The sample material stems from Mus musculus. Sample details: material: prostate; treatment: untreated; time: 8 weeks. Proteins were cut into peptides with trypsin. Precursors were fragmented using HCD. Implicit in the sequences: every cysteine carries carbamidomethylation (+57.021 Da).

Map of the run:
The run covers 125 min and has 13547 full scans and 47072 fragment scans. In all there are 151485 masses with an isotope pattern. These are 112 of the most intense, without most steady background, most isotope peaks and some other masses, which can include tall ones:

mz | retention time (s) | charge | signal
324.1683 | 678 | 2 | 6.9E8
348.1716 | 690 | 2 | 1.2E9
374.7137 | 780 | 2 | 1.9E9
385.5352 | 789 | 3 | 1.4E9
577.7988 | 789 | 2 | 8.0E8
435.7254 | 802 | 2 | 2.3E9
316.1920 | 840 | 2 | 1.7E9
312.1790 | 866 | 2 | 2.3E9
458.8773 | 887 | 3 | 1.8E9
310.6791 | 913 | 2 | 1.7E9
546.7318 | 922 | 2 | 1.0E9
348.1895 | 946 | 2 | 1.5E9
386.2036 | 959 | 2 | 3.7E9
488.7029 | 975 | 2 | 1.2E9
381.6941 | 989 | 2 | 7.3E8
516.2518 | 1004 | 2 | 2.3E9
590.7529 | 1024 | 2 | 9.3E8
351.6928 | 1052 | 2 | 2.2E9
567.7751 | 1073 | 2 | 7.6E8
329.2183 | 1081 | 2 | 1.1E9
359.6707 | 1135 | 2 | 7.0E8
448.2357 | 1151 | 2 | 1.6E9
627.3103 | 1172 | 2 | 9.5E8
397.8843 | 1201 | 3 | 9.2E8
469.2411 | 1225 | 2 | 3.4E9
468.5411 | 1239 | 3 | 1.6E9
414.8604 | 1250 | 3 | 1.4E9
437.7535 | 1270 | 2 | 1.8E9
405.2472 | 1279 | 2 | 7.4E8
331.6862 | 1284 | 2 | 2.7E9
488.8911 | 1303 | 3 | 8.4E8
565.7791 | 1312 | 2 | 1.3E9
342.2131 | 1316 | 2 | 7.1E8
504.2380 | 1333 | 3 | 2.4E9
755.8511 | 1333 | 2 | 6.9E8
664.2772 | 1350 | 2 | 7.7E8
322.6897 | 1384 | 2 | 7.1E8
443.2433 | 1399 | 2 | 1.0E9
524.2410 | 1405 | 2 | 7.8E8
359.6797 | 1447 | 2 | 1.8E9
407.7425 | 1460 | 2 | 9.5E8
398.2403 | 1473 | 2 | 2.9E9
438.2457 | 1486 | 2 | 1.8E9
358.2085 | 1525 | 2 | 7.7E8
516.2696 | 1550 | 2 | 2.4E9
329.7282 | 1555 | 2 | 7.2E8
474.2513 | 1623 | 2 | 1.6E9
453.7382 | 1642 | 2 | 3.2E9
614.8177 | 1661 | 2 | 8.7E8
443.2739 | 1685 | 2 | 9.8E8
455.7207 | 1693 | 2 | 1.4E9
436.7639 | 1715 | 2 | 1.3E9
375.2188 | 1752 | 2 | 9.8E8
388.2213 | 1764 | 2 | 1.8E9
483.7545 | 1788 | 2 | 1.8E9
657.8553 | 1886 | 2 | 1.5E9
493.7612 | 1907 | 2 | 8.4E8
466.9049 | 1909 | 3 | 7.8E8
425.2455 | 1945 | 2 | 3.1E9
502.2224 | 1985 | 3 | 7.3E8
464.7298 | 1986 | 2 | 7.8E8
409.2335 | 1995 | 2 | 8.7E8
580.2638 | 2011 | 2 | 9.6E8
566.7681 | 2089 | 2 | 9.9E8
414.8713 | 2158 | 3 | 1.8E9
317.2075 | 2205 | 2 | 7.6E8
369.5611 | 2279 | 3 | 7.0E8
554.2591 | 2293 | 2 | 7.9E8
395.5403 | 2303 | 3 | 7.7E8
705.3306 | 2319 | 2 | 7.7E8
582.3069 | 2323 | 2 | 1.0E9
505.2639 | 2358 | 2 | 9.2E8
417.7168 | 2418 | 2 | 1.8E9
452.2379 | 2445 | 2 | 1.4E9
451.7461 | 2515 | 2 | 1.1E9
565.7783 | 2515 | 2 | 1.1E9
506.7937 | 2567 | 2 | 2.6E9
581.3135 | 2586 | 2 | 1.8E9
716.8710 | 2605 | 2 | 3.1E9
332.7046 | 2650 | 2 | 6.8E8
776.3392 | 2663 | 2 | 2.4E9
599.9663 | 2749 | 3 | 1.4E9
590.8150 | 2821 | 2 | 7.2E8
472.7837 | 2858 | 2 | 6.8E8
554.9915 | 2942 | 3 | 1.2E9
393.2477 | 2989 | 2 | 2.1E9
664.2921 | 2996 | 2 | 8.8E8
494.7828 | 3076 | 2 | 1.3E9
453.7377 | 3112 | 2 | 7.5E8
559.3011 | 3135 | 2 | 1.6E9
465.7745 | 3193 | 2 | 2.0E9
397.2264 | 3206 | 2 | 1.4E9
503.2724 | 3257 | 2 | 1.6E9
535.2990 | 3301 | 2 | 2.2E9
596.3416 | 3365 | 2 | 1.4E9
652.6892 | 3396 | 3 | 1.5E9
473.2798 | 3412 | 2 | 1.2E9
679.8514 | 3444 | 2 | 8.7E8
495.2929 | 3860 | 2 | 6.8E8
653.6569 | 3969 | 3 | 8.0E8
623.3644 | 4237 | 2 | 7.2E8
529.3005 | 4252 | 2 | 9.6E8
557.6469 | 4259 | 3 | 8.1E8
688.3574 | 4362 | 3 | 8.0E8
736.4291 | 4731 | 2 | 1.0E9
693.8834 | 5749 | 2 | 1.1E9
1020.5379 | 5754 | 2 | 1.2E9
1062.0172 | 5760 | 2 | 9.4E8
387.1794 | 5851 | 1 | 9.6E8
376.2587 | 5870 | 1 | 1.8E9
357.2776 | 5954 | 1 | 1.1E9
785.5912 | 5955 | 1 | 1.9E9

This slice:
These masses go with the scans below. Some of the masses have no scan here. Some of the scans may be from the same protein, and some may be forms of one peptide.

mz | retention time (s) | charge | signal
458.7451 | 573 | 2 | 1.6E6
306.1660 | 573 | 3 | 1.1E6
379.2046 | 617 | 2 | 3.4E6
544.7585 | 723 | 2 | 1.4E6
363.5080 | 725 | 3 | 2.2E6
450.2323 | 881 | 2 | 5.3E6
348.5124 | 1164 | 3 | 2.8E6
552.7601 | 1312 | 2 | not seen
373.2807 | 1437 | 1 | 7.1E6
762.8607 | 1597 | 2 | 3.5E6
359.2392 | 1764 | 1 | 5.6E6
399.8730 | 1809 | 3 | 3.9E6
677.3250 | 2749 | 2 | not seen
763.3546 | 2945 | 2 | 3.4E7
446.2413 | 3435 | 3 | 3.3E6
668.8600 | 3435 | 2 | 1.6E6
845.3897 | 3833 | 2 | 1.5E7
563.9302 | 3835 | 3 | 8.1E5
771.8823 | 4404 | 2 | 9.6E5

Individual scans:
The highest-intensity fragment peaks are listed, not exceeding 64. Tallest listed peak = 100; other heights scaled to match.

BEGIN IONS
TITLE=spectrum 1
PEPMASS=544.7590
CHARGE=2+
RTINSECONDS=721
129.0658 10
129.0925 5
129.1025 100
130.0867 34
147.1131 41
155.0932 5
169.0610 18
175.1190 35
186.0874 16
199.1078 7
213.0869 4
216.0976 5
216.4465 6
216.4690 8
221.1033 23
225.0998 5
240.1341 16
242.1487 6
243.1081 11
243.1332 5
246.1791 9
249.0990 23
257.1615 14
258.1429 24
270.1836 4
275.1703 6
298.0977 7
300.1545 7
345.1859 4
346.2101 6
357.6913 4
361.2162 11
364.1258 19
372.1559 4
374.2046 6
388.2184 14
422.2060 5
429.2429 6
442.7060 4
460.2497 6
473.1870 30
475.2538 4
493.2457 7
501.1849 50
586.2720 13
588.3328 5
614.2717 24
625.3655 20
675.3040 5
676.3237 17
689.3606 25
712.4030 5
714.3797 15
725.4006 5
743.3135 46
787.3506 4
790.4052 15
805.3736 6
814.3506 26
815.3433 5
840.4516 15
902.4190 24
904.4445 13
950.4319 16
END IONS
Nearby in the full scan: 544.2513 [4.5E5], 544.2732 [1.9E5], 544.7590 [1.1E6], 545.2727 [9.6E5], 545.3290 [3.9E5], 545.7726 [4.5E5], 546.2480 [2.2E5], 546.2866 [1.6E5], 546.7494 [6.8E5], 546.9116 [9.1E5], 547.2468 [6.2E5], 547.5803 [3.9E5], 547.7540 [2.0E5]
Annotated peaks:
129.1025,y1-H2O
130.0867,y1-NH3
147.1131,y1
221.1033,a2
249.0990,b2
257.1615,y2-H2O
258.1429,y2-NH3
275.1703,y2
346.2101,y3
364.1258,b3
372.1559,b6++
473.1870,a4
475.2538,y4
501.1849,b4
586.2720,a5
588.3328,y5
614.2717,b5
725.4006,y6
743.3135,b6
814.3506,b7
Putative IDs: {"[-17.0265]-QHDHLEAQK": "99%"}

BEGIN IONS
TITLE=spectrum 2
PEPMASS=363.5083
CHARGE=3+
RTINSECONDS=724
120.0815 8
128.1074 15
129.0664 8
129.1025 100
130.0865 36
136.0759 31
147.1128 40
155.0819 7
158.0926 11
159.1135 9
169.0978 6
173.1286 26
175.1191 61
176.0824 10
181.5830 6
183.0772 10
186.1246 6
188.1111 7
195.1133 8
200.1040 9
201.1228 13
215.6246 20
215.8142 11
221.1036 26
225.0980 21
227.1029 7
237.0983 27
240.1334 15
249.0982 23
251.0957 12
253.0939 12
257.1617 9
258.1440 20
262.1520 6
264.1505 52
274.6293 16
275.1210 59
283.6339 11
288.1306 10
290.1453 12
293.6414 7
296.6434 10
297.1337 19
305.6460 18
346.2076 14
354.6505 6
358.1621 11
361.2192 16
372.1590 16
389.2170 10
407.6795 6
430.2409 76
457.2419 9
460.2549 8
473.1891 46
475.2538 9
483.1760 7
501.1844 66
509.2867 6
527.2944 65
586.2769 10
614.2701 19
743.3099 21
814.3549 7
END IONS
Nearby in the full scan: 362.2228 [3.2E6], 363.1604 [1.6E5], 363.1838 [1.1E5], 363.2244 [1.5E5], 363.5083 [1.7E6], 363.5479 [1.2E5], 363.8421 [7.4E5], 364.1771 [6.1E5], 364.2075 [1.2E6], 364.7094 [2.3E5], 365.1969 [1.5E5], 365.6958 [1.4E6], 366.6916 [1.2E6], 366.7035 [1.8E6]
Same neutral mass as scan 1, in a different charge state and at about the same time. Recurring here: that scan's b4, b5, b6, b6++, b7, y1, y3 and y4.
Annotated peaks:
129.1025,y1-H2O
130.0865,y1-NH3
147.1128,y1
221.1036,a2
249.0982,b2
251.0957,b4++
257.1617,y2-H2O
258.1440,y2-NH3
346.2076,y3
372.1590,b6++
407.6795,b7++
457.2419,y4-H2O
473.1891,a4
475.2538,y4
483.1760,b4-H2O
501.1844,b4
586.2769,a5
614.2701,b5
743.3099,b6
814.3549,b7
Putative IDs: {"[-17.0265]-QHDHLEAQK": "99%"}

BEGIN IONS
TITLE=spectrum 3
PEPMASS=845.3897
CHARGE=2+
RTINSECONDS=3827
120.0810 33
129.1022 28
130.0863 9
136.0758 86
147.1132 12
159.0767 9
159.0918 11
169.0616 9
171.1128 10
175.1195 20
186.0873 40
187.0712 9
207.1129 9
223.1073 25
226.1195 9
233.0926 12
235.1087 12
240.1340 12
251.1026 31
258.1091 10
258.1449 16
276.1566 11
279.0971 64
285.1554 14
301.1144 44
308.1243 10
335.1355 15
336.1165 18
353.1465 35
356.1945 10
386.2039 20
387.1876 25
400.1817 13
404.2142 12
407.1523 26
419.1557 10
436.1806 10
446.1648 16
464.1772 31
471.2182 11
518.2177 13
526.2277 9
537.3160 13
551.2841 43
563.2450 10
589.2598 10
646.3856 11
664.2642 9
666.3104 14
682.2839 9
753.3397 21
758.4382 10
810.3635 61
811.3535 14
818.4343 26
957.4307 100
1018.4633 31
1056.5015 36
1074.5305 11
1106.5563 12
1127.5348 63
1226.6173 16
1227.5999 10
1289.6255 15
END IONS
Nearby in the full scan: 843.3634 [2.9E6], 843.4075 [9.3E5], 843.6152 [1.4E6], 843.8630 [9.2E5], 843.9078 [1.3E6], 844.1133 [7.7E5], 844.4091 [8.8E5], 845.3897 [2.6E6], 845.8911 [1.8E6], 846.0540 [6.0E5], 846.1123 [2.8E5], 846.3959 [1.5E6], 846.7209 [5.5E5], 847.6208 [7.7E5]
Annotated peaks:
120.0810,imm(F)
129.1022,y1-H2O
130.0863,y1-NH3
136.0758,imm(Y)
147.1132,y1
171.1128,int(VA)
186.0873,int(GQ)
251.1026,a2
258.1091,int(QE)
258.1449,y2-H2O
276.1566,y2
279.0971,b2
285.1554,int(GQV)
301.1144,int(DGQ)
308.1243,a3
336.1165,b3
356.1945,int(GQVA)
386.2039,y3-H2O
387.1876,y3-NH3
400.1817,int(DGQV)
404.2142,y3
436.1806,a4
446.1648,b4-H2O
464.1772,b4
551.2841,y4
563.2450,b5
666.3104,y5
753.3397,y6
810.3635,y7
957.4307,y8
1056.5015,y9
1127.5348,y10
1226.6173,y11
Putative IDs: {"YDGQVAVFGSDFQEK": "99%"}

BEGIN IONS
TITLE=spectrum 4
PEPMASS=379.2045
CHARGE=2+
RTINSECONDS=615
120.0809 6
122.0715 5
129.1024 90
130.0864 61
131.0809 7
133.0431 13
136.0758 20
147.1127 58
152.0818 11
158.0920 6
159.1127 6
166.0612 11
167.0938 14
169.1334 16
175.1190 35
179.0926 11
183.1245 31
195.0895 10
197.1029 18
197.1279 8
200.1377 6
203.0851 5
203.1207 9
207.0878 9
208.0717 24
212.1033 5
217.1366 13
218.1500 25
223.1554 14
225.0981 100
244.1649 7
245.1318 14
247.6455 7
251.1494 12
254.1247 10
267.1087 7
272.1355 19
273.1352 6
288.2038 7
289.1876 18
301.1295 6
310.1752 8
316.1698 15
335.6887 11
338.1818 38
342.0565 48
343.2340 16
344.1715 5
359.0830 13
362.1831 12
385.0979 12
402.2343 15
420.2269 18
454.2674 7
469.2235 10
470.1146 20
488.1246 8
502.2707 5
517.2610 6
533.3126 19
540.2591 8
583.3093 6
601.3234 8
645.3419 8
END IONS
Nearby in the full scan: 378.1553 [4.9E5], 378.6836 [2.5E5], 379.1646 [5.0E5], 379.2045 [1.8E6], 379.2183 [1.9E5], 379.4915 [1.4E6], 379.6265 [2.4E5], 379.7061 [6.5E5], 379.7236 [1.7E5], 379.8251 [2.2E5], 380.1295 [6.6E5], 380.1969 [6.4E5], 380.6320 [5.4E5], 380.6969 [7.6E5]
Annotated peaks:
129.1024,y1-H2O
130.0864,y1-NH3
147.1127,y1
197.1029,a2
200.1377,y2-H2O
207.0878,b2-H2O
218.1500,y2
225.0981,b2
289.1876,y3
316.1698,int(IMA)
335.6887,y6++
338.1818,b3
420.2269,y4
469.2235,b4
533.3126,y5
540.2591,b5
Putative IDs: {"SHIMAAK": "99%"}

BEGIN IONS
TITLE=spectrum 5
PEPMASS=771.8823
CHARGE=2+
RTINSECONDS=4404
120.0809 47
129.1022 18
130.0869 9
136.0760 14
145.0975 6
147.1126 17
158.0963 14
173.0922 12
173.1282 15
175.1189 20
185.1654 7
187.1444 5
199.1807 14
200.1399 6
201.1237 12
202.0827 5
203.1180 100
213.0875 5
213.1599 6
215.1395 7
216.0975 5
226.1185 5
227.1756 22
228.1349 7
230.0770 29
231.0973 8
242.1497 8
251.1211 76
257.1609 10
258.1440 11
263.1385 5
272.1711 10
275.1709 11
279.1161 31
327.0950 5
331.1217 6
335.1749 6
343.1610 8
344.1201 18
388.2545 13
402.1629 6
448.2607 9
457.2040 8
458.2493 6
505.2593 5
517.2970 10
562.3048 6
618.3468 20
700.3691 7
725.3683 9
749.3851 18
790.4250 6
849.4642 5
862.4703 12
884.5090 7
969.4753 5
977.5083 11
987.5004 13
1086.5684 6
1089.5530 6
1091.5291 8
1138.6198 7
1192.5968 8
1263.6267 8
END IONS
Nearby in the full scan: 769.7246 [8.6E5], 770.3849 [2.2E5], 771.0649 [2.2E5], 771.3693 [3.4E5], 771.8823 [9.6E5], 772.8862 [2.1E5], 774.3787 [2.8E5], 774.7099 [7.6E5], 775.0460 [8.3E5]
Annotated peaks:
129.1022,y1-H2O
130.0869,y1-NH3
136.0760,imm(Y)
147.1126,y1
202.0827,a2
230.0770,b2
327.0950,b3-NH3
335.1749,y3
344.1201,b3
448.2607,y4
457.2040,b4
562.3048,y5
725.3683,y6
987.5004,y8
1086.5684,y9
Putative IDs: {"NDNLVYVYNLGMK": "99%"}
Further peaks fit a co-eluting peptide: FMATNDLMTELQK [z=2] - y2 275.1709, b2 279.1161, y3 388.2545, y4 517.2970, y5 618.3468, y6 749.3851, y7 862.4703, y10 1192.5968, y11 1263.6267

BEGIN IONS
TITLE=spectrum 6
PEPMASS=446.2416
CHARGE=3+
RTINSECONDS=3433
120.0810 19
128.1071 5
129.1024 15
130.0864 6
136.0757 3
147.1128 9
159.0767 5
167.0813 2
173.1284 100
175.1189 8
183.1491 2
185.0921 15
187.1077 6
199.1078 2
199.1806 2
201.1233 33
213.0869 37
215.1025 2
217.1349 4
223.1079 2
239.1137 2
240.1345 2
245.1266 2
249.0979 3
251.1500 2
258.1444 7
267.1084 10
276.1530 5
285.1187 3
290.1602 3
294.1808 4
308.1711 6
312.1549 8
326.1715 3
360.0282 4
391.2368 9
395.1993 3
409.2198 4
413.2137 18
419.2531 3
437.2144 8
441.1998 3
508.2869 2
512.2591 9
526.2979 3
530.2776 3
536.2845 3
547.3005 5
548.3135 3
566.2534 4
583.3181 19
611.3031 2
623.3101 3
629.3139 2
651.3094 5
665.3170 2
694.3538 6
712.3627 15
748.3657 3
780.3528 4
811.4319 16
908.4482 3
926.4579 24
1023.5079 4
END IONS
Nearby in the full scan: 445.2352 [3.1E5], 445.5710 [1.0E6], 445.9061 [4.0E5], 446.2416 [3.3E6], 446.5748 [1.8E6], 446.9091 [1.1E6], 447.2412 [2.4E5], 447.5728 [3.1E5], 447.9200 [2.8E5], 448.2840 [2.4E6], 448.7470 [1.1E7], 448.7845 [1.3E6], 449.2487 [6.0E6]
Annotated peaks:
129.1024,y1-H2O
130.0864,y1-NH3
147.1128,y1
173.1284,a2
185.0921,int(PD-CO)
187.1077,int(DV-CO)
201.1233,b2
213.0869,int(PD)
215.1025,int(DV)
239.1137,int(HE-CO)
249.0979,int(HE-H2O)
251.1500,int(LH)
258.1444,y2-H2O
267.1084,int(HE)
276.1530,y2
308.1711,int(GLH)
312.1549,int(PDV)
326.1715,int(LPD)
395.1993,y3-H2O
413.2137,y3
437.2144,int(EGLH)
441.1998,int(PDVE)
508.2869,y4-H2O
512.2591,y9++
526.2979,y4
583.3181,y5
611.3031,int(PDVEGL)
694.3538,y6-H2O
712.3627,y6
908.4482,y8-H2O
926.4579,y8
1023.5079,y9
Putative IDs: {"SLLPDVEGLHEK": "99%"}

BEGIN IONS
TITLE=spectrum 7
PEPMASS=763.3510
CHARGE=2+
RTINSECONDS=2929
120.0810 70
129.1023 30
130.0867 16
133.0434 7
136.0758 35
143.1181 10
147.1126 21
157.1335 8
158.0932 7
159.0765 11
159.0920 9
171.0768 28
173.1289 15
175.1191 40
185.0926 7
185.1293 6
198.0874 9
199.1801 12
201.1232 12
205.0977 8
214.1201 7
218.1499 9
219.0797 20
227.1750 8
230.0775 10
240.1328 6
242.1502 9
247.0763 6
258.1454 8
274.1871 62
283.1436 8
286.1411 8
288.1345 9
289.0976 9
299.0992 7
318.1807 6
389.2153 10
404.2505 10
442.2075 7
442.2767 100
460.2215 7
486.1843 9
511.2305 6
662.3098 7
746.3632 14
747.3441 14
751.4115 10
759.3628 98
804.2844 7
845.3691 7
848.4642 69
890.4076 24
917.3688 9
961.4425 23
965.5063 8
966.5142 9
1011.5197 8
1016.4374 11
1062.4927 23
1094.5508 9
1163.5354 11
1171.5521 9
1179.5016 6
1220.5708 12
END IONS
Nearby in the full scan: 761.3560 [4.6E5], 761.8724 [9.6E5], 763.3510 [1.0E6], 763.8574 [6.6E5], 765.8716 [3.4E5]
Annotated peaks:
120.0810,imm(F)
158.0932,y1-NH3
159.0765,b2
175.1191,y1
274.1871,y2
288.1345,b3-H2O
389.2153,y3
486.1843,int(PGTDD)
662.3098,y6
759.3628,y7
890.4076,y8
961.4425,y9
1062.4927,y10
1163.5354,y11
1220.5708,y12
Putative IDs: {"SAFGTTAMPGTDDVR": "99%"}

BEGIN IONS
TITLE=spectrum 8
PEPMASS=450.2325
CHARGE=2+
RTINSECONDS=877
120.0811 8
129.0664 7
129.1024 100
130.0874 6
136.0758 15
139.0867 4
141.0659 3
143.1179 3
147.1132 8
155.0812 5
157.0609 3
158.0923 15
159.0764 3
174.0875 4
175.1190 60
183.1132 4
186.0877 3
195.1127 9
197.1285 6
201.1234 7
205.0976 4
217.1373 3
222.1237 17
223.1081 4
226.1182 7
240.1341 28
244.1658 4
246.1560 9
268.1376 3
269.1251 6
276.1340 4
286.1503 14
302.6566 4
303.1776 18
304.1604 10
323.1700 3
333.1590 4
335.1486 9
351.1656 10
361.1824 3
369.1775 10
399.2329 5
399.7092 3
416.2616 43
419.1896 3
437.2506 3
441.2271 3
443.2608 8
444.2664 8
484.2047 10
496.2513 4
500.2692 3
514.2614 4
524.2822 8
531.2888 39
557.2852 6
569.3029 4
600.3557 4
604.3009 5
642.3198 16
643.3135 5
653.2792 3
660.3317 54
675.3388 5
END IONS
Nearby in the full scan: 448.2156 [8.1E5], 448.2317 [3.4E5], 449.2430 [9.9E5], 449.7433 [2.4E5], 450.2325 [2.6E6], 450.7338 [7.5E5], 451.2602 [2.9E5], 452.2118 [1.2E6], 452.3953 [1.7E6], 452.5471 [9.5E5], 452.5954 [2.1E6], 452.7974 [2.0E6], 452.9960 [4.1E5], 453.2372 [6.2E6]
Annotated peaks:
158.0923,y1-NH3
175.1190,y1
222.1237,b2-H2O
223.1081,b2-NH3
240.1341,b2
286.1503,y2-NH3
303.1776,y2
351.1656,b3-H2O
369.1775,b3
399.2329,y3-NH3
416.2616,y3
441.2271,precursor-H2O++
484.2047,b4
514.2614,y4-NH3
531.2888,y4
642.3198,y5-H2O
660.3317,y5
Putative IDs: {"[-17.0265]-QKEDLQR": "99%"}

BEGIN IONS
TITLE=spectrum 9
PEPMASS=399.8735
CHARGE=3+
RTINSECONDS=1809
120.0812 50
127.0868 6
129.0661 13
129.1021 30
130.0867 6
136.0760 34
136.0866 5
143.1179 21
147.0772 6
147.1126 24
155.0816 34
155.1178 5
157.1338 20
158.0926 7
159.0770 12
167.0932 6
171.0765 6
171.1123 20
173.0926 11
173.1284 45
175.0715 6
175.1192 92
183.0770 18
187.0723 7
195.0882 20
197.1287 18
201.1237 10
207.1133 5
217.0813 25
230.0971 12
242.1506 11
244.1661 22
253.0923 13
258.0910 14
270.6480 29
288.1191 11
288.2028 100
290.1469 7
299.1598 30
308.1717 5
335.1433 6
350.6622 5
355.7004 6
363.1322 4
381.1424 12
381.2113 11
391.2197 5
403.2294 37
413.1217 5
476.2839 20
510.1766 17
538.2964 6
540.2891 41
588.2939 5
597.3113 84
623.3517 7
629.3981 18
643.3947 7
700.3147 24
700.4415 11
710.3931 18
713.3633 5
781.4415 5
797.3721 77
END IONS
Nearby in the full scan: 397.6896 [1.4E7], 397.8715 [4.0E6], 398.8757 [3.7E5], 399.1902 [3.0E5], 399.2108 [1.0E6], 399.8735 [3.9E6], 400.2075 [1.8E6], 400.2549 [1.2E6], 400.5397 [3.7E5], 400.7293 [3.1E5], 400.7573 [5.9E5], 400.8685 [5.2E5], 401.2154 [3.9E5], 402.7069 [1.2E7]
Annotated peaks:
158.0926,y1-NH3
173.1284,a2
175.1192,y1
201.1237,b2
270.6480,y4++
288.2028,y2
350.6622,y5++
403.2294,y3
413.1217,int(CHD)
510.1766,int(PCHD)
540.2891,y4
700.3147,y5
797.3721,y6
Putative IDs: {"LSSIPCHDIR": "99%"}

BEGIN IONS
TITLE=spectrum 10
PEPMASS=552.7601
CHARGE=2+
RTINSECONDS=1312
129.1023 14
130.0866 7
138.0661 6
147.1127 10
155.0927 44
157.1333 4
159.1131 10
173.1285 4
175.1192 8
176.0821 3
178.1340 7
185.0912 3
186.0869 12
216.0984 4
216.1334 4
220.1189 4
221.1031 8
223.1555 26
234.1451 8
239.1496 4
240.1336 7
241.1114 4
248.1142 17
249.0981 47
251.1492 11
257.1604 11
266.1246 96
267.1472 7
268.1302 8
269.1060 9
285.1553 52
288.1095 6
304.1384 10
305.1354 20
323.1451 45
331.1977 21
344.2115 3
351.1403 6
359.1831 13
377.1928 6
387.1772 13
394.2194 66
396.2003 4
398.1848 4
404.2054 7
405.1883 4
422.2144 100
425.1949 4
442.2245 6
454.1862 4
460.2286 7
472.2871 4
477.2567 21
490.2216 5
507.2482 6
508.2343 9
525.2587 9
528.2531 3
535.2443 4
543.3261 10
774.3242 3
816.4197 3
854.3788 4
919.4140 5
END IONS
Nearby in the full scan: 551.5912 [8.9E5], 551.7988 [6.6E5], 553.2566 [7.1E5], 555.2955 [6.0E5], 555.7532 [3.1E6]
Annotated peaks:
129.1023,y1-H2O
130.0866,y1-NH3
147.1127,y1
216.1334,y2-H2O
223.1555,a2
234.1451,y2
251.1492,b2
331.1977,y3
396.2003,b3-H2O
528.2531,b4
774.3242,b6
854.3788,y7
Putative IDs: {"HIYNMDPSK": "90%"}

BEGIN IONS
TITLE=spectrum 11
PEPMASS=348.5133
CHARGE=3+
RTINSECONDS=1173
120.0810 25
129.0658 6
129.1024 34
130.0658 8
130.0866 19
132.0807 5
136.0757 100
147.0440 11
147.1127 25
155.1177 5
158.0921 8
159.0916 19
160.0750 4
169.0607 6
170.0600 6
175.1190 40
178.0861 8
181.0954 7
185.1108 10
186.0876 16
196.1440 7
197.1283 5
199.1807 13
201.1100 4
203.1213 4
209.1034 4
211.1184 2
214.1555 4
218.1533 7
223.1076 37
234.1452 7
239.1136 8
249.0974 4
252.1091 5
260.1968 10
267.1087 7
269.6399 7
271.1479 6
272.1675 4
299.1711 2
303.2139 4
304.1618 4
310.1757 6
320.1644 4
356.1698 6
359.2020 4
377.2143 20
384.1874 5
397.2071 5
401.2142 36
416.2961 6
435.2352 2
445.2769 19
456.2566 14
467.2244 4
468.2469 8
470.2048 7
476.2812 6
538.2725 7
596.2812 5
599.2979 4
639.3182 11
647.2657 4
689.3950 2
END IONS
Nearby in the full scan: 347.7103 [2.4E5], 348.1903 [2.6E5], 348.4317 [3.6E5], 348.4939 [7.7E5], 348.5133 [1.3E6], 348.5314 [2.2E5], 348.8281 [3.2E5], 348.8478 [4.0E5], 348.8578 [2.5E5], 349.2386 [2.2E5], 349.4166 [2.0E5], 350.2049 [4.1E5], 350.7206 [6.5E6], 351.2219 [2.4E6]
Annotated peaks:
136.0757,imm(Y)
158.0921,y1-NH3
175.1190,y1
201.1100,y3++
269.6399,y4++
304.1618,y2
320.1644,y5++
377.2143,a3
384.1874,y3-NH3
401.2142,y3
538.2725,y4
639.3182,y5
Putative IDs: {"YQITHPER": "99%"}

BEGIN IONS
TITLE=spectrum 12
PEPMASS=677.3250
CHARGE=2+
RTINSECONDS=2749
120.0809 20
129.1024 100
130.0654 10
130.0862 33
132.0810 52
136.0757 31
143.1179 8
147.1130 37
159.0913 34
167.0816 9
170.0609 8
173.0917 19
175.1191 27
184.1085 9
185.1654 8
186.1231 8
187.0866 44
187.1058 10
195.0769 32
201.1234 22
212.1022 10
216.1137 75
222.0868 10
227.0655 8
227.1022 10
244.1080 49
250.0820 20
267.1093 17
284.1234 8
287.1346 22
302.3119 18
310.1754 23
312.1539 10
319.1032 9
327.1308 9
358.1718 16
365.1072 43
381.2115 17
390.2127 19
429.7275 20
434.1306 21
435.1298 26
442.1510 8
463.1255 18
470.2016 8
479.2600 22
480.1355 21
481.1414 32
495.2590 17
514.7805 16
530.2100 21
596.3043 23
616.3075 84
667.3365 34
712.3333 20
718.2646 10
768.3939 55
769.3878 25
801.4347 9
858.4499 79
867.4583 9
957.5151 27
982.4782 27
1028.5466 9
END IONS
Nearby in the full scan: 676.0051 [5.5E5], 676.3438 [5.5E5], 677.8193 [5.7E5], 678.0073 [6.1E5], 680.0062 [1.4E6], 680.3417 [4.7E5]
Annotated peaks:
129.1024,y1-H2O
130.0862,y1-NH3
136.0757,imm(Y)
147.1130,y1
159.0913,imm(W)
216.1137,a2
244.1080,b2
287.1346,int(ATN)
310.1754,y2
358.1718,int(ATNA)
381.2115,y3
495.2590,y4
596.3043,y5
667.3365,y6
768.3939,y7
867.4583,y8
982.4782,y9
Putative IDs: {"GWQDVTATNAYK": "98%"}

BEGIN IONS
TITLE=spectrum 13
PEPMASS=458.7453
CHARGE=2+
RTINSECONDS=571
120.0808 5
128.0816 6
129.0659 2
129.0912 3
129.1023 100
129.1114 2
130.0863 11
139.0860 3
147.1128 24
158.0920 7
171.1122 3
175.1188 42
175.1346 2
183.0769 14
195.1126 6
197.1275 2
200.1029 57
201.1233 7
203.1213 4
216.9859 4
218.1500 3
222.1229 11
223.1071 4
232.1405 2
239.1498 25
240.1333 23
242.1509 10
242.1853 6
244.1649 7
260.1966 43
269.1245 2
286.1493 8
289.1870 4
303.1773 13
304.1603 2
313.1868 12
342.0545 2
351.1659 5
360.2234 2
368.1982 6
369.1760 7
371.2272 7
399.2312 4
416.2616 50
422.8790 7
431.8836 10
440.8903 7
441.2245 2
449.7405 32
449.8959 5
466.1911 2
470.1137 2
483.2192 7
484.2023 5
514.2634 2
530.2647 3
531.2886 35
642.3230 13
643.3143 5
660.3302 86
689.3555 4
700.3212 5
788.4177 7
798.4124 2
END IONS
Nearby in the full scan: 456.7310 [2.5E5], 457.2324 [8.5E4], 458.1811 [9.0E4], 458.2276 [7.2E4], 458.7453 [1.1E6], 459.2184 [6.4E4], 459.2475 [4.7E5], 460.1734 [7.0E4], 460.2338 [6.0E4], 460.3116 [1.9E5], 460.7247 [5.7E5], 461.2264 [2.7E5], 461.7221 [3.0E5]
Relative to scan 8, the neutral mass is about 17.03 Da heavier. The peaks in common include scan 8's y1, y2, y3, y4 and y5.
Annotated peaks:
158.0920,y1-NH3
175.1188,y1
239.1498,b2-H2O
240.1333,b2-NH3
242.1509,int(LQ)
286.1493,y2-NH3
303.1773,y2
369.1760,b3-NH3
399.2312,y3-NH3
416.2616,y3
449.7405,precursor-H2O++
483.2192,b4-H2O
484.2023,b4-NH3
514.2634,y4-NH3
531.2886,y4
642.3230,y5-H2O
660.3302,y5
788.4177,y6
Putative IDs: {"QKEDLQR": "99%"}

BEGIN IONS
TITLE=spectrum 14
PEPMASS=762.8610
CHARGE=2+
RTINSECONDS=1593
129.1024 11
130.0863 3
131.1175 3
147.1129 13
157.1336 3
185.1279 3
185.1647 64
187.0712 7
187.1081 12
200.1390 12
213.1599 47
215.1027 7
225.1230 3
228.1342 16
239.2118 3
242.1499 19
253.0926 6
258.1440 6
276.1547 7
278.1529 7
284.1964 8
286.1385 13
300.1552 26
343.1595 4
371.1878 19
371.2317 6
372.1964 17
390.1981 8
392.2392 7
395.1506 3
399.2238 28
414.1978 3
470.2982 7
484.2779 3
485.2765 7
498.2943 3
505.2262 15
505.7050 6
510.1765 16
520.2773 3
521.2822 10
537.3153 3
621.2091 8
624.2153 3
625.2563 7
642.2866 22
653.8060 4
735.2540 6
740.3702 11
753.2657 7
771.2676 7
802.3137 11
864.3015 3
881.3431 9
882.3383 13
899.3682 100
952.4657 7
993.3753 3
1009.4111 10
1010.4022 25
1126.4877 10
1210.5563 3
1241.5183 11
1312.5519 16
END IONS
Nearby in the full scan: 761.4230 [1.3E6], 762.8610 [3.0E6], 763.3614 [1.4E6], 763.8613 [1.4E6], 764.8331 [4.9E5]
Annotated peaks: no assignments
Putative IDs: not identified

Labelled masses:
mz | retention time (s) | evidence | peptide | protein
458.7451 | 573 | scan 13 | QKEDLQR | Nucb2 (or a close relative)
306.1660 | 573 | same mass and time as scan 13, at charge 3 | QKEDLQR | Nucb2 (or a close relative)
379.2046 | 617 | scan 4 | SHIMAAK | Cct5
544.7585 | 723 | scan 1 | [-17.0265]-QHDHLEAQK | Nucb2
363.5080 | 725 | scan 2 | [-17.0265]-QHDHLEAQK | Nucb2
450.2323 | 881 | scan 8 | [-17.0265]-QKEDLQR | Nucb2 (or a close relative)
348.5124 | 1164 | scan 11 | YQITHPER | Gmppa
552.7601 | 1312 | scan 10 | HIYNMDPSK | Lama4
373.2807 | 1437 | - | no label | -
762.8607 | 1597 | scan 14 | no label | -
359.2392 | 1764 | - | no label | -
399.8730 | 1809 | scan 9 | LSSIPCHDIR | Sgpp1
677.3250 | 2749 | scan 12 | GWQDVTATNAYK | Tpd52
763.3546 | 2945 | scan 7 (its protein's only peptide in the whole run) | SAFGTTAMPGTDDVR | Mlph (rests on one peptide)
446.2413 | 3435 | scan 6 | SLLPDVEGLHEK | Lama4
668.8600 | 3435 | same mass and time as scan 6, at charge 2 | SLLPDVEGLHEK | Lama4
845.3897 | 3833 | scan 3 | YDGQVAVFGSDFQEK | Uba1
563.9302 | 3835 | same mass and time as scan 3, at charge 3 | YDGQVAVFGSDFQEK | Uba1
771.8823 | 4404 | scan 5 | NDNLVYVYNLGMK | Lama4

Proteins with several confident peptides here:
- Scans 1, 2, 8 and 13: 2 peptides of Nucleobindin-2 (Nucb2, P81117). These scans cover residues 371-386 of its 420 residues. 1 of the peptides could also come from a close relative.
- Scans 5, 6 and 10: 3 peptides of Laminin subunit alpha-4 (Lama4, P97927). These scans cover residues 341-352, 896-908 and 1018-1026 of its 1816 residues.